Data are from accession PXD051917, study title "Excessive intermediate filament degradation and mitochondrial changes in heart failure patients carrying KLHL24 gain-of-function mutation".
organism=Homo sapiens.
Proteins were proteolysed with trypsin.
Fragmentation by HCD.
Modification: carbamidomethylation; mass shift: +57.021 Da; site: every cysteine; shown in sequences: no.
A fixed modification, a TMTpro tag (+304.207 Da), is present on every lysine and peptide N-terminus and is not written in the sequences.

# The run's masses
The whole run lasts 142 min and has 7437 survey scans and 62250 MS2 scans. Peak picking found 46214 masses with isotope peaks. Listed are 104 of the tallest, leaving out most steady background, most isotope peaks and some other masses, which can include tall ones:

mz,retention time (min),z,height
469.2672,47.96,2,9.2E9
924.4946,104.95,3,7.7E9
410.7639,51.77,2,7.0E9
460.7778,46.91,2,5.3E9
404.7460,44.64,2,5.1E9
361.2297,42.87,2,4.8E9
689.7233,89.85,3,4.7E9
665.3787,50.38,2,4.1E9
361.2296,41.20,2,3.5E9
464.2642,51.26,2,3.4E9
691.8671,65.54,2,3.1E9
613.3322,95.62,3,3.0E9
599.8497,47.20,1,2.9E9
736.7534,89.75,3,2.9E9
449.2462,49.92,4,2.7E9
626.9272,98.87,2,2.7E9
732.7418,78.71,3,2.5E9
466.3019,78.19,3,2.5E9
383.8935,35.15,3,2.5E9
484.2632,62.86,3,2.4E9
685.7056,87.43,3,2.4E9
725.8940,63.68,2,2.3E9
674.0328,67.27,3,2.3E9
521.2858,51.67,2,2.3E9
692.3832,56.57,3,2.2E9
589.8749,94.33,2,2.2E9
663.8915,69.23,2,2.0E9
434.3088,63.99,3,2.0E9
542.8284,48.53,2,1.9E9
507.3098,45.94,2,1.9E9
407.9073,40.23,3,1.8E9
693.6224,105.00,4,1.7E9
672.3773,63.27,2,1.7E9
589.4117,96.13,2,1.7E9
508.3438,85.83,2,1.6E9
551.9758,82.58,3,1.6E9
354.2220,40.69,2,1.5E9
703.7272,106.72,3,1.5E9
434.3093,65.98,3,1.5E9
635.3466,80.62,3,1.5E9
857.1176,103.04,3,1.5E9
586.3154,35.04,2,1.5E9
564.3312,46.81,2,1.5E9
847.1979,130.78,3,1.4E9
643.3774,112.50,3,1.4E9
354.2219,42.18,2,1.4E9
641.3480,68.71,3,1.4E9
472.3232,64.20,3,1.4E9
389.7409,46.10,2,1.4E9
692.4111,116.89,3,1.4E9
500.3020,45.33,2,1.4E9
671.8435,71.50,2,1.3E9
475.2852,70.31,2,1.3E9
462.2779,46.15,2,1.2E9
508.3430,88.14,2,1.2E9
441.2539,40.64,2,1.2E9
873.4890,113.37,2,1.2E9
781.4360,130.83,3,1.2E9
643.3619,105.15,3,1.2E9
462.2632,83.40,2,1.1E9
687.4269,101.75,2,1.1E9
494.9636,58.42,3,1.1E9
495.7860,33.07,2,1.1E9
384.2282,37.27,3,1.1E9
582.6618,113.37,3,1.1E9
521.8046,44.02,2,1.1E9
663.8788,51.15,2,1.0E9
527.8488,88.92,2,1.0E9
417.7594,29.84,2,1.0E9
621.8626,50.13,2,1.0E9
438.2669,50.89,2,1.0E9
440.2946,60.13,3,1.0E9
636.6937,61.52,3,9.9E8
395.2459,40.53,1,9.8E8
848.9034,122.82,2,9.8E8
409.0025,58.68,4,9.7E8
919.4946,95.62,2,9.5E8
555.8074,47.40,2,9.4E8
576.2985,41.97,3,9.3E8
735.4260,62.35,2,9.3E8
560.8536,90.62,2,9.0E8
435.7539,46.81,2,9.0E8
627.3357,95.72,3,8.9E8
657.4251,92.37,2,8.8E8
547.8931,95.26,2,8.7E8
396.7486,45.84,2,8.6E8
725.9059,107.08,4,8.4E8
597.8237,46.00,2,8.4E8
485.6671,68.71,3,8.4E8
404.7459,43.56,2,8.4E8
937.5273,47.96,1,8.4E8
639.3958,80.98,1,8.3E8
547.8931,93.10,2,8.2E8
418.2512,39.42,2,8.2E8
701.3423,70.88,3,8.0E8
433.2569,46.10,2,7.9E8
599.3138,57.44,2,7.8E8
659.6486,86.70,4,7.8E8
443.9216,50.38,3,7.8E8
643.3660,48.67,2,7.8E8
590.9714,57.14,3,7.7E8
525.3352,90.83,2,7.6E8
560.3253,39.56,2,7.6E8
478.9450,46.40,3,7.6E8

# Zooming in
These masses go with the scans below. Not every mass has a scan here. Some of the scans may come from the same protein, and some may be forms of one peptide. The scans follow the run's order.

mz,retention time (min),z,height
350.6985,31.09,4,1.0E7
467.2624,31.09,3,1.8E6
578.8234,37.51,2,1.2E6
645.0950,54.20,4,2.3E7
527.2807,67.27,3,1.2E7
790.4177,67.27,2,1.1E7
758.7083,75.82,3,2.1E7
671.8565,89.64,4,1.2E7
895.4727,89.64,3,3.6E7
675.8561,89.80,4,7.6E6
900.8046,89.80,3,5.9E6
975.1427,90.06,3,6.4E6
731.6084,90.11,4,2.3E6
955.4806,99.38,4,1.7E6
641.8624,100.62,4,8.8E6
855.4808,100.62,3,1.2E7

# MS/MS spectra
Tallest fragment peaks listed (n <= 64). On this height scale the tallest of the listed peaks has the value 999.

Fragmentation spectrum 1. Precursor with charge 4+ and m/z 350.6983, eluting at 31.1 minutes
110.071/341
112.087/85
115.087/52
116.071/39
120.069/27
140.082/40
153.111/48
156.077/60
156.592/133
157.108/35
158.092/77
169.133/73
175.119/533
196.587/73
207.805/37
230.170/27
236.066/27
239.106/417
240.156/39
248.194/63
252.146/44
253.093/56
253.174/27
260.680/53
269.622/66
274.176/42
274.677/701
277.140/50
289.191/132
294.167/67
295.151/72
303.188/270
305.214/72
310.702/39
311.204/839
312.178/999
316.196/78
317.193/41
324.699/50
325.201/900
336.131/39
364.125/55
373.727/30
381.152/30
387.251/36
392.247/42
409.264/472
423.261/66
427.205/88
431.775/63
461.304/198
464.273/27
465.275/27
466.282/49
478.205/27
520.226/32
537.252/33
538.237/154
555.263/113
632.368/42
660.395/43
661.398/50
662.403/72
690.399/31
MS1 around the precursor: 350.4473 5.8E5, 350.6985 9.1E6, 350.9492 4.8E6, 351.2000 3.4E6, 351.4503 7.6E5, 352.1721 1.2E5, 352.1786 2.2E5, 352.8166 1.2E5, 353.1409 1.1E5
Ion assignments: 110.071 = imm H; 112.087 = imm R-NH3; 156.592 = y2²⁺; 157.108 = y1-H2O; 158.092 = y1-NH3; 175.119 = y1; 253.093 = int DH; 269.622 = y4-NH3²⁺; 274.677 = b2²⁺; 294.167 = y2-H2O; 295.151 = y2-NH3; 305.214 = whole tag; 312.178 = y2; 316.196 = b3-H2O²⁺; 325.201 = b3²⁺; 373.727 = b4²⁺; 381.152 = int QDH; 392.247 = b1; 423.261 = b5²⁺; 427.205 = y3; 537.252 = y4-H2O; 538.237 = y4-NH3; 555.263 = y4; 632.368 = b3-NH3
Match: SRTPVQDHR (confidence 99%)
Source protein: Microtubule-associated protein 1B (MAP1B, P46821)

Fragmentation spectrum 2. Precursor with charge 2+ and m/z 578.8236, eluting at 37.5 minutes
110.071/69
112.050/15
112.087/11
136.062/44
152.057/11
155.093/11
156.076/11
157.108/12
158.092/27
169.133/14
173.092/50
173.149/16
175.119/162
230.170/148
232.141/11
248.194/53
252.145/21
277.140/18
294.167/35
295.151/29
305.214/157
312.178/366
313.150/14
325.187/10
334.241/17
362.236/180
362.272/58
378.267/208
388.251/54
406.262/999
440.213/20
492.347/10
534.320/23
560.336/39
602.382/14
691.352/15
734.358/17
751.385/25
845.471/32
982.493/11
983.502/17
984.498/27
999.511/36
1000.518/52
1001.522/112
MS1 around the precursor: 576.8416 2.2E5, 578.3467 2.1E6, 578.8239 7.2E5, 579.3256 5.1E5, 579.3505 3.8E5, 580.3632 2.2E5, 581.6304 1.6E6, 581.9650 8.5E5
Ion assignments: 110.071 = imm H; 112.087 = imm R-NH3; 157.108 = y1-H2O; 158.092 = y1-NH3; 175.119 = y1; 294.167 = y2-H2O; 295.151 = y2-NH3; 305.214 = whole tag; 312.178 = y2; 325.187 = int PVQ; 378.267 = a1; 406.262 = b1; 440.213 = int PVQD; 602.382 = b3; 734.358 = y6-NH3; 751.385 = y6; 845.471 = b5
Match: TPVQDHR (confidence 95%)
Source protein: Microtubule-associated protein 1B (MAP1B, P46821)

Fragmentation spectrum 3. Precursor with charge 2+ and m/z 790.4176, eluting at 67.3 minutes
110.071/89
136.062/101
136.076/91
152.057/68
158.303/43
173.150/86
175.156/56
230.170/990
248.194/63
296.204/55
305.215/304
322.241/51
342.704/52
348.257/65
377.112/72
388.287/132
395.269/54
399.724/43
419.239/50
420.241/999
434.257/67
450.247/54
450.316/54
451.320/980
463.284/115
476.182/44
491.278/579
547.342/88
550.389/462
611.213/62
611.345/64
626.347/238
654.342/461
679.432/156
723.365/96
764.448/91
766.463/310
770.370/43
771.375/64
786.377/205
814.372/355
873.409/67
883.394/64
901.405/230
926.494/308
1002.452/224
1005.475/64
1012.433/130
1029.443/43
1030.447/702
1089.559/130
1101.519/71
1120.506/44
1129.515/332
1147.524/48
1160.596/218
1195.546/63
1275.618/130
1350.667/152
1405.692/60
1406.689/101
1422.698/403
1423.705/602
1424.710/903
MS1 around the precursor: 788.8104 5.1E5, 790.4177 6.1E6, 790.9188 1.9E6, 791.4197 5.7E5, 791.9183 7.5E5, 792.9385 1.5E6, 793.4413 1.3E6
Ion assignments: 136.076 = imm Y; 305.215 = whole tag; 377.112 = int CSE; 420.241 = b1; 451.320 = y1; 463.284 = a2; 476.182 = int CSEV; 491.278 = b2; 550.389 = y2; 626.347 = a3; 654.342 = b3; 679.432 = y3; 766.463 = y4; 786.377 = a4; 814.372 = b4; 873.409 = a5; 883.394 = b5-H2O; 901.405 = b5; 926.494 = y5; 1002.452 = a6; 1012.433 = b6-H2O; 1030.447 = b6; 1089.559 = y6; 1101.519 = a7; 1129.515 = b7; 1160.596 = y7
Match: DAYCSEVK (confidence 99%)
Source protein: Microtubule-associated protein 1B (MAP1B, P46821)

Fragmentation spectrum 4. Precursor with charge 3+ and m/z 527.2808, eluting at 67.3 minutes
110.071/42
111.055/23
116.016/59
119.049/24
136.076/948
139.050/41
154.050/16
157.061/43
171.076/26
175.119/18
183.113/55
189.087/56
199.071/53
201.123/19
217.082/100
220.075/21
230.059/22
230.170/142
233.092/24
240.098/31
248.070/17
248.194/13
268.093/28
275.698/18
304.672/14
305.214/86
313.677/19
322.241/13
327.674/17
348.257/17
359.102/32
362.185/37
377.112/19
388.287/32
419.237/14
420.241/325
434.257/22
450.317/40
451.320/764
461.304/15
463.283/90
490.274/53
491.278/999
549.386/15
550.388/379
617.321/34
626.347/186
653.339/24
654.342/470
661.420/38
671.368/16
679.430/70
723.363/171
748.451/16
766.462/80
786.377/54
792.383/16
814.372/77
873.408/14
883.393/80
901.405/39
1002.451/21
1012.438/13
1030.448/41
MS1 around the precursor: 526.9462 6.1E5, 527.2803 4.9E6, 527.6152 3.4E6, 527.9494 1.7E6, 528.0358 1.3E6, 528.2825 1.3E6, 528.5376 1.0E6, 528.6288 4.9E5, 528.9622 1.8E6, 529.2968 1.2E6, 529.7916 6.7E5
The same neutral mass as scan 3, at another charge and at about the same time. Shared peaks include that scan's b3, b4, b5, b6, y1, y2, y3 and y4.
Ion assignments: 136.076 = imm Y; 189.087 = int SE-CO; 199.071 = int SE-H2O; 217.082 = int SE; 220.075 = int CS-CO; 230.059 = int CS-H2O; 248.070 = int CS; 275.698 = y2²⁺; 305.214 = whole tag; 359.102 = int CSE-H2O; 377.112 = int CSE; 420.241 = b1; 451.320 = y1; 463.283 = a2; 491.278 = b2; 550.388 = y2; 626.347 = a3; 654.342 = b3; 661.420 = y3-H2O; 679.430 = y3; 748.451 = y4-H2O; 766.462 = y4; 786.377 = a4; 814.372 = b4; 873.408 = a5; 883.393 = b5-H2O; 901.405 = b5; 1002.451 = a6; 1012.438 = b6-H2O; 1030.448 = b6
Match: DAYCSEVK (confidence 99%)
Source protein: Microtubule-associated protein 1B (MAP1B, P46821)

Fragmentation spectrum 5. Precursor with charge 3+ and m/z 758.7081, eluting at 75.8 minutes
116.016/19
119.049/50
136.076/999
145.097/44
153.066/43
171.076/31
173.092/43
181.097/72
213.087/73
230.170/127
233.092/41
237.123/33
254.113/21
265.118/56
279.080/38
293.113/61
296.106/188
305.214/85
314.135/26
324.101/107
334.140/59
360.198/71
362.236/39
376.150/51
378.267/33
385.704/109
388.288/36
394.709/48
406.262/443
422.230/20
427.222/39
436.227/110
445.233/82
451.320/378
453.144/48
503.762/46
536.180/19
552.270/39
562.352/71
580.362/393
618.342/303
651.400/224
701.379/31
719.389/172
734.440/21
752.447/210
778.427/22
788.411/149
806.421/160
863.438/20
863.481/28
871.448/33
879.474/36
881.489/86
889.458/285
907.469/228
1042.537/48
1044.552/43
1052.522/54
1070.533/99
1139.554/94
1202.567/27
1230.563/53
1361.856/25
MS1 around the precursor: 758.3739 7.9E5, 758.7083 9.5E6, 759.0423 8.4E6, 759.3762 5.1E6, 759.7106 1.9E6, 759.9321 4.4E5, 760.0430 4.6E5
Ion assignments: 136.076 = imm Y; 145.097 = int TA-CO; 173.092 = int TA; 213.087 = int PD; 237.123 = int TY-CO; 265.118 = int TY; 293.113 = int YE; 296.106 = int YC-CO; 305.214 = whole tag; 314.135 = int PDT; 324.101 = int YC; 378.267 = a1; 406.262 = b1; 451.320 = y1; 453.144 = int CYE; 562.352 = y2-H2O; 580.362 = y2; 618.342 = b3; 651.400 = y3; 701.379 = b4-H2O; 719.389 = b4; 734.440 = y4-H2O; 752.447 = y4; 778.427 = a5; 788.411 = b5-H2O; 806.421 = b5; 863.481 = y5-H2O; 879.474 = a6; 881.489 = y5; 889.458 = b6-H2O; 907.469 = b6; 1042.537 = a7; 1044.552 = y6; 1052.522 = b7-H2O; 1070.533 = b7; 1202.567 = a8; 1230.563 = b8
Match: TPDTSTYCYETAEK (confidence 99%)
Source protein: Microtubule-associated protein 1B (MAP1B, P46821)

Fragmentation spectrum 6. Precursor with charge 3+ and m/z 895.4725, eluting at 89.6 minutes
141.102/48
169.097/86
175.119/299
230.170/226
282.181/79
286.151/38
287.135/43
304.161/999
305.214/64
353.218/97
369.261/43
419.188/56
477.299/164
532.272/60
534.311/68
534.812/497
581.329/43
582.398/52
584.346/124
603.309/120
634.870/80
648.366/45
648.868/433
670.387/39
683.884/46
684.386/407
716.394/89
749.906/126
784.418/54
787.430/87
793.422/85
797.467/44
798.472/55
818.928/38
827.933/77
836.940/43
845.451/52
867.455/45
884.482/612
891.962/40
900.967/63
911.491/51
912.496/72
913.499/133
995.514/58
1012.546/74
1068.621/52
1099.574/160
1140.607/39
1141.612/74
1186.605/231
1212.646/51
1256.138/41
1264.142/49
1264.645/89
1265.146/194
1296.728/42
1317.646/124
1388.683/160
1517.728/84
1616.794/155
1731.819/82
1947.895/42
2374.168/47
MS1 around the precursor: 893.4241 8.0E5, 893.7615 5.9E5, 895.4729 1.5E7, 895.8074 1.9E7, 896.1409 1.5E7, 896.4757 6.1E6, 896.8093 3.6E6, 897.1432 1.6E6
Ion assignments: 141.102 = int PA-CO; 169.097 = int PA; 175.119 = y1; 282.181 = int PAL; 286.151 = y2-H2O; 287.135 = y2-NH3; 304.161 = y2; 305.214 = whole tag; 353.218 = int PALA; 369.261 = b1²⁺; 419.188 = y3; 477.299 = b3²⁺; 532.272 = y4; 534.812 = b4²⁺; 581.329 = int PALALD; 584.346 = b5²⁺; 603.309 = y5; 648.868 = b6²⁺; 684.386 = b7²⁺; 716.394 = y6; 749.906 = b8²⁺; 784.418 = b9-H2O²⁺; 787.430 = y7; 793.422 = b9²⁺; 827.933 = b10-H2O²⁺; 836.940 = b10²⁺; 867.455 = y8-NH3; 884.482 = y8; 891.962 = b11-H2O²⁺; 900.967 = b11²⁺; 995.514 = y9-NH3; 1012.546 = y9; 1068.621 = b4; 1099.574 = y10; 1186.605 = y11; 1296.728 = b6; 1317.646 = y12; 1388.683 = y13; 1517.728 = y14; 1616.794 = y15; 1731.819 = y16; 1947.895 = y18
Match: KTDDVEAMSSQPALALDER (confidence 99%)
Source protein: Microtubule-associated protein 1B (MAP1B, P46821)

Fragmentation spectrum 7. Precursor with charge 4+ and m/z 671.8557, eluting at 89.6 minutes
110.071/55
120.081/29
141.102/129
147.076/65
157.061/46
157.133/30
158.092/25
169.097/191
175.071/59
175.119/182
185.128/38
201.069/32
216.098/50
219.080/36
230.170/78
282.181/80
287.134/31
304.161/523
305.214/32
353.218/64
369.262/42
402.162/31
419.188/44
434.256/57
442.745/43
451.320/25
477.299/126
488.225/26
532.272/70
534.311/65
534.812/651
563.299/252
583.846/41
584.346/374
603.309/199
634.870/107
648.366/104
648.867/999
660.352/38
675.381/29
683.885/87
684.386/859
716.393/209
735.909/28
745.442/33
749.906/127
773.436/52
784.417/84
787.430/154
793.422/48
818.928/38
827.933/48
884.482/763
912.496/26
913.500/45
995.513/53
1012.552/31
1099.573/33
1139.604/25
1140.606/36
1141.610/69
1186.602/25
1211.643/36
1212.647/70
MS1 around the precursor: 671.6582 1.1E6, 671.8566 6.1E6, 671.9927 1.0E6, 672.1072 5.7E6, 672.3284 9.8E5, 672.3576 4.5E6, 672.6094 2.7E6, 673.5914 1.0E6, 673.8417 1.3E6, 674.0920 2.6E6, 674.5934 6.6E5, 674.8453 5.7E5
Same neutral mass as scan 6, in a different charge state and at about the same time. Shared peaks include scan 6's y3, y4, y5, y6, y7, y8, y10 and y11.
Ion assignments: 141.102 = int PA-CO; 147.076 = int SS-CO; 157.061 = int SS-H2O; 157.133 = int AL-CO; 158.092 = y1-NH3; 169.097 = int PA; 175.071 = int SS; 175.119 = y1; 185.128 = int AL; 201.069 = int MS-H2O; 216.098 = int SQ; 219.080 = int MS; 282.181 = int PAL; 287.134 = y2-NH3; 304.161 = y2; 305.214 = whole tag; 353.218 = int PALA; 369.262 = b1²⁺; 402.162 = y3-NH3; 419.188 = y3; 442.745 = y8²⁺; 477.299 = b3²⁺; 532.272 = y4; 534.812 = b4²⁺; 584.346 = b5²⁺; 603.309 = y5; 648.867 = b6²⁺; 675.381 = b7-H2O²⁺; 684.386 = b7²⁺; 716.393 = y6; 749.906 = b8²⁺; 784.417 = b9-H2O²⁺; 787.430 = y7; 793.422 = b9²⁺; 827.933 = b10-H2O²⁺; 884.482 = y8; 995.513 = y9-NH3; 1099.573 = y10; 1186.602 = y11
Match: KTDDVEAMSSQPALALDER (confidence 99%)
Source protein: Microtubule-associated protein 1B (MAP1B, P46821)

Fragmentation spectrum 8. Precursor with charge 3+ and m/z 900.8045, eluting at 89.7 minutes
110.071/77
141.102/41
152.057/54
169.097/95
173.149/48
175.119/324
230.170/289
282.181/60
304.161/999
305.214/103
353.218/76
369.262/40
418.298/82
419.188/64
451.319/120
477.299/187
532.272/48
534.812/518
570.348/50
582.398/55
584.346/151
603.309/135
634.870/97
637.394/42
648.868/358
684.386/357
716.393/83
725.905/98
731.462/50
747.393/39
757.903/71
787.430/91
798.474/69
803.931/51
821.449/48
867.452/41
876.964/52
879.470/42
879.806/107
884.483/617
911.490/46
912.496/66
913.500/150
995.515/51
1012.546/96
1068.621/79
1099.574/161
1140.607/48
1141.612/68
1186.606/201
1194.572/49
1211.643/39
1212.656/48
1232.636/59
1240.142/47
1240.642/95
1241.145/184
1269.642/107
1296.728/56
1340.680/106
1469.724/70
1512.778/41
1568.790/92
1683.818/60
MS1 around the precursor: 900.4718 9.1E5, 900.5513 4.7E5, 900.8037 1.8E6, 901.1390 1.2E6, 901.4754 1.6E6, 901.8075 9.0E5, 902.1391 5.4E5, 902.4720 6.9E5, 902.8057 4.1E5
Compared with scan 6, the neutral mass is about 16.00 Da heavier. The peaks in common include that scan's y4, y5, y6, y7, y8, y9, y10 and y11. Shifted by that mass, divided by the ion's charge: that scan's b8²⁺ to 757.903.
Ion assignments: 141.102 = int PA-CO; 169.097 = int PA; 175.119 = y1; 282.181 = int PAL; 304.161 = y2; 305.214 = whole tag; 353.218 = int PALA; 369.262 = b1²⁺; 419.188 = y3; 477.299 = b3²⁺; 532.272 = y4; 534.812 = b4²⁺; 584.346 = b5²⁺; 603.309 = y5; 648.868 = b6²⁺; 684.386 = b7²⁺; 716.393 = y6; 757.903 = b8²⁺; 787.430 = y7; 867.452 = y8-NH3; 879.470 = prec-CH4SO³⁺; 879.806 = prec-CH4SO³⁺ isotope; 884.483 = y8; 995.515 = y9-NH3; 1012.546 = y9; 1068.621 = b4; 1099.574 = y10; 1141.612 = b16²⁺; 1186.606 = y11; 1269.642 = y12-CH4SO; 1296.728 = b6; 1340.680 = y13-CH4SO; 1469.724 = y14-CH4SO; 1568.790 = y15-CH4SO; 1683.818 = y16-CH4SO
Match: KTDDVEAM(+15.99)SSQPALALDER (confidence 99%)
Source protein: Microtubule-associated protein 1B (MAP1B, P46821)

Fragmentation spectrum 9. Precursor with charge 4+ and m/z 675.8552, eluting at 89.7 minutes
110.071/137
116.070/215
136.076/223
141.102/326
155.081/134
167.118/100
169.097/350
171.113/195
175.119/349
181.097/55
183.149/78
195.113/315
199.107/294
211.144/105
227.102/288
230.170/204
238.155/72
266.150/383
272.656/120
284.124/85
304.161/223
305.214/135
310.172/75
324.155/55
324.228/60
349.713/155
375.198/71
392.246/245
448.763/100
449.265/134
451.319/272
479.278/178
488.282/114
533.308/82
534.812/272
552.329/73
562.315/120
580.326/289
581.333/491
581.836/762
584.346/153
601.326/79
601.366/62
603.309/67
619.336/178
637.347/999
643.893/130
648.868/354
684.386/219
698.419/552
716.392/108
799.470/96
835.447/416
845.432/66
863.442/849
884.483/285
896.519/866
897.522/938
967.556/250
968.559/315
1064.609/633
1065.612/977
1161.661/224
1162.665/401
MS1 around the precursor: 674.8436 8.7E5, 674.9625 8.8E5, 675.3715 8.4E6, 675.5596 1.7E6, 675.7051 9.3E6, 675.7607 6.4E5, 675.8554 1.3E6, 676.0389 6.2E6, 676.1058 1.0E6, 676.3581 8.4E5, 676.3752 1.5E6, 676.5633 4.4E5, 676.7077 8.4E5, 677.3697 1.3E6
The same neutral mass as scan 8, in a different charge state and at about the same time. Recurring here: scan 8's b5²⁺, b6²⁺, b7²⁺, y1, y2, y5, y6 and y8.
Ion assignments: 175.119 = y1; 304.161 = y2; 305.214 = whole tag; 534.812 = b4²⁺; 584.346 = b5²⁺; 603.309 = y5; 648.868 = b6²⁺; 684.386 = b7²⁺; 716.392 = y6; 884.483 = y8
Match: KTDDVEAM(+15.99)SSQPALALDER (confidence 90%)
Source protein: Microtubule-associated protein 1B (MAP1B, P46821)
Likely interfering peptide: SSTGPEPPAPTPLLAER (3+, m/z 675.37): 375.198 = y3; 479.278 = b2; 488.282 = y4; 580.326 = b3; 601.366 = y5; 637.347 = b4; 698.419 = y6; 799.470 = y7; 863.442 = b6; 896.519 = y8; 967.556 = y9; 1064.609 = y10; 1161.661 = y11

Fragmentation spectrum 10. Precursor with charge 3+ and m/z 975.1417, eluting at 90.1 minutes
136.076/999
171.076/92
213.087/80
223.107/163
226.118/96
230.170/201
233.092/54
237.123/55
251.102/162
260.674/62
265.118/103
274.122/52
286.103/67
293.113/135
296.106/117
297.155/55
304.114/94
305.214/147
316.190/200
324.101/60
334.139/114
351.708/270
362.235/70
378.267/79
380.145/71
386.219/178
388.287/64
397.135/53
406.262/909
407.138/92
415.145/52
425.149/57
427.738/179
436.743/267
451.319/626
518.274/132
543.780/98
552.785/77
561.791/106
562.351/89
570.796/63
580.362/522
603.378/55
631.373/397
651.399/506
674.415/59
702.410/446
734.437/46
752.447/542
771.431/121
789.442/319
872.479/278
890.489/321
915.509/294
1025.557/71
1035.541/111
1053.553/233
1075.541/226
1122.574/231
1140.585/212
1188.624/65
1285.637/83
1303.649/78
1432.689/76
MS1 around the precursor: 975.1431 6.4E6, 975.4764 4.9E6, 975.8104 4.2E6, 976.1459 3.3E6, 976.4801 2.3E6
Ion assignments: 136.076 = imm Y; 223.107 = int YS-CO; 226.118 = int PQ; 233.092 = int YS-H2O; 237.123 = int TY-CO; 251.102 = int YS; 265.118 = int TY; 274.122 = int LC; 286.103 = int TSD-H2O; 293.113 = int YE; 296.106 = int CY-CO; 297.155 = int PQA; 304.114 = int TSD; 305.214 = whole tag; 324.101 = int CY; 378.267 = a1; 380.145 = int SYE; 406.262 = b1; 407.138 = int CYT-H2O; 425.149 = int CYT; 451.319 = y1; 562.351 = y2-H2O; 580.362 = y2; 603.378 = a3; 631.373 = b3; 651.399 = y3; 674.415 = a4; 702.410 = b4; 734.437 = y4-H2O; 752.447 = y4; 771.431 = b5-H2O; 789.442 = b5; 872.479 = b6-H2O; 890.489 = b6; 915.509 = y5; 1025.557 = a7; 1035.541 = b7-H2O; 1053.553 = b7; 1075.541 = y6; 1122.574 = b8-H2O; 1140.585 = b8; 1188.624 = y7; 1285.637 = b9-H2O; 1303.649 = b9; 1432.689 = b10
Match: TPQASTYSYETSDLCYTAEK (confidence 99%)
Source protein: Microtubule-associated protein 1B (MAP1B, P46821)

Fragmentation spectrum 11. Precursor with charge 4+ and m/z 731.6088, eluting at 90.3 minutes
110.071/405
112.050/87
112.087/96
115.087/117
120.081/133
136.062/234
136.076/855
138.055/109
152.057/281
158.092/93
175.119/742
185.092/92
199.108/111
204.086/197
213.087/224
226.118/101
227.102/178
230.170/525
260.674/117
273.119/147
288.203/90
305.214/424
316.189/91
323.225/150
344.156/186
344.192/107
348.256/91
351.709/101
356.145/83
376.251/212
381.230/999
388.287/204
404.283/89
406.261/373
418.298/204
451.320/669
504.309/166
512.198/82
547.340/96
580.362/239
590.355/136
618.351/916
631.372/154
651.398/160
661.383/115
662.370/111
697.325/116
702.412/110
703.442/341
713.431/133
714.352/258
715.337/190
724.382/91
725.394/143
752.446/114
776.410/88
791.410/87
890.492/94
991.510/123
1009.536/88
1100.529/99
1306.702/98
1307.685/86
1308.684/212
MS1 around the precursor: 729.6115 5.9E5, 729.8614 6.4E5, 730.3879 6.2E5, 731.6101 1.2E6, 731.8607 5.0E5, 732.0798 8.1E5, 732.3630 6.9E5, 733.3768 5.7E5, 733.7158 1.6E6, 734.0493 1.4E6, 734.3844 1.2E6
The same neutral mass as scan 10, at another charge and at about the same time. Shared peaks include scan 10's b1, b3, b4, b6, y1, y2, y3 and y4.
Ion assignments: 136.076 = imm Y; 305.214 = whole tag; 406.261 = b1; 451.320 = y1; 580.362 = y2; 631.372 = b3; 651.398 = y3; 702.412 = b4; 752.446 = y4; 890.492 = b6
Match: TPQASTYSYETSDLCYTAEK (confidence 90%)
Source protein: Microtubule-associated protein 1B (MAP1B, P46821)

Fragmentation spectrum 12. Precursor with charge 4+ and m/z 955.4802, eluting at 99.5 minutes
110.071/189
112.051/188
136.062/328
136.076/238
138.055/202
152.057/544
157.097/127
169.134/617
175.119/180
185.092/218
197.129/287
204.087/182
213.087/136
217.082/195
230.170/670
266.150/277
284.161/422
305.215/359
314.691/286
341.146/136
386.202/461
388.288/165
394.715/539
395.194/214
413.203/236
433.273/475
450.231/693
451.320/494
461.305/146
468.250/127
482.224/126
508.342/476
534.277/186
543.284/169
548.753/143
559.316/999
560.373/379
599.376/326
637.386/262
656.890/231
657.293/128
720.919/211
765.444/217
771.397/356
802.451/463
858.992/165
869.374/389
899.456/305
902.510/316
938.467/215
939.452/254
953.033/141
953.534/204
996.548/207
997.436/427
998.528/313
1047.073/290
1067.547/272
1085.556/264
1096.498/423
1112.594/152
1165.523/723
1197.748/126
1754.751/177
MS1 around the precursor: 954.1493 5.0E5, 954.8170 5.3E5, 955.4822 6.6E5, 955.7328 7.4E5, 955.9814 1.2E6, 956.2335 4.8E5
Ion assignments: 136.076 = imm Y; 157.097 = int SP-CO; 169.134 = int PV-CO; 185.092 = int SP; 197.129 = int PV; 213.087 = int PD; 217.082 = int SE; 266.150 = int VSP-H2O; 284.161 = int VSP; 305.215 = whole tag; 341.146 = int PDQ; 413.203 = int PVSE; 433.273 = b1; 451.320 = y1; 508.342 = y2; 559.316 = b3-H3PO4; 599.376 = y5²⁺; 637.386 = y3; 656.890 = y6²⁺; 657.293 = b3; 720.919 = y7²⁺; 765.444 = y4; 771.397 = b5-H3PO4; 802.451 = y8²⁺; 858.992 = y9²⁺; 869.374 = b5; 899.456 = b6-H3PO4; 902.510 = y10²⁺; 953.033 = y11²⁺; 953.534 = y11²⁺ isotope; 996.548 = y12²⁺; 997.436 = b6; 998.528 = b7-H3PO4; 1047.073 = y13²⁺; 1085.556 = b8-H3PO4; 1096.498 = b7; 1112.594 = y14²⁺; 1165.523 = b8-H2O; 1197.748 = y5
Match: QGS(+79.97)PDQVSPVSEMTSTSLYQDKQEGK (confidence 98%)
Source protein: Microtubule-associated protein 1B (MAP1B, P46821)

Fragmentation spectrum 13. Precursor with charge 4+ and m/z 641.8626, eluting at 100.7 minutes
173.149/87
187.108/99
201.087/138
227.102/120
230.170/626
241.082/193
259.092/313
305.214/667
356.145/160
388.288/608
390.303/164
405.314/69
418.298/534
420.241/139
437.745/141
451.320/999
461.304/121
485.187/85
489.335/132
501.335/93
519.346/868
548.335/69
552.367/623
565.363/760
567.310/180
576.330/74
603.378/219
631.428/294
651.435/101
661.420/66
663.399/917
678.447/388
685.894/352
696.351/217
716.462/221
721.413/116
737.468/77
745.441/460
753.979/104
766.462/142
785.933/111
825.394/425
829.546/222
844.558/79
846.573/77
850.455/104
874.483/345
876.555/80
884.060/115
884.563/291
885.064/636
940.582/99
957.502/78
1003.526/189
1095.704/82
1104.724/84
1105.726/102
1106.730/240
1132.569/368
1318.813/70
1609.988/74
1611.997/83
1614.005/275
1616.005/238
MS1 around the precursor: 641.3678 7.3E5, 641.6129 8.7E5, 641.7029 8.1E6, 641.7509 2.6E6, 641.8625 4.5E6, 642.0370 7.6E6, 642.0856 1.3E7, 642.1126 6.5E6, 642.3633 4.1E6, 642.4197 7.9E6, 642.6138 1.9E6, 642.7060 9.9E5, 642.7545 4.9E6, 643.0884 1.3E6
Ion assignments: 305.214 = whole tag; 420.241 = b1; 451.320 = y1; 552.367 = y2; 567.310 = b2; 651.435 = y3; 685.894 = b6²⁺; 696.351 = b3; 721.413 = b7²⁺; 766.462 = y4; 785.933 = b8²⁺; 825.394 = b4; 850.455 = b9²⁺; 957.502 = b11²⁺
Match: DFEELKAEEVDVTK (confidence 99%)
Source protein: Microtubule-associated protein 1B (MAP1B, P46821)
Likely interfering peptide: LTPEEEEILNK (3+, m/z 641.70): 519.346 = b2; 565.363 = y2; 678.447 = y3; 745.441 = b4; 874.483 = b5; 1003.526 = b6; 1132.569 = b7

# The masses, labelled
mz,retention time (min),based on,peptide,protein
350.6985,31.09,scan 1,SRTPVQDHR,MAP1B
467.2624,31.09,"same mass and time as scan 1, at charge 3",SRTPVQDHR,MAP1B
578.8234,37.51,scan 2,TPVQDHR,MAP1B
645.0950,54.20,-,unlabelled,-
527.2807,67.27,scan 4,DAYCSEVK,MAP1B
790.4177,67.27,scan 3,DAYCSEVK,MAP1B
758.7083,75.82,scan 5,TPDTSTYCYETAEK,MAP1B
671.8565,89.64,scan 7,KTDDVEAMSSQPALALDER,MAP1B
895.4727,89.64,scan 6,KTDDVEAMSSQPALALDER,MAP1B
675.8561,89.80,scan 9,KTDDVEAM(+15.99)SSQPALALDER,MAP1B
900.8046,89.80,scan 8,KTDDVEAM(+15.99)SSQPALALDER,MAP1B
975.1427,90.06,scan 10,TPQASTYSYETSDLCYTAEK,MAP1B
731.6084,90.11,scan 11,TPQASTYSYETSDLCYTAEK,MAP1B
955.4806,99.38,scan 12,QGS(+79.97)PDQVSPVSEMTSTSLYQDKQEGK,MAP1B
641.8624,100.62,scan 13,DFEELKAEEVDVTK,MAP1B
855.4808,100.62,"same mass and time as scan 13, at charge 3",DFEELKAEEVDVTK,MAP1B

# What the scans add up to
- Scans 1, 2, 3, 4, 5, 6, 7, 8, 9, 10, 11, 12 and 13: 8 peptides of Microtubule-associated protein 1B (MAP1B, P46821). These scans cover residues 839-852, 1225-1232, 1436-1461, 1477-1495, 1631-1639, 2034-2047 and 2051-2070 of its 2468 residues.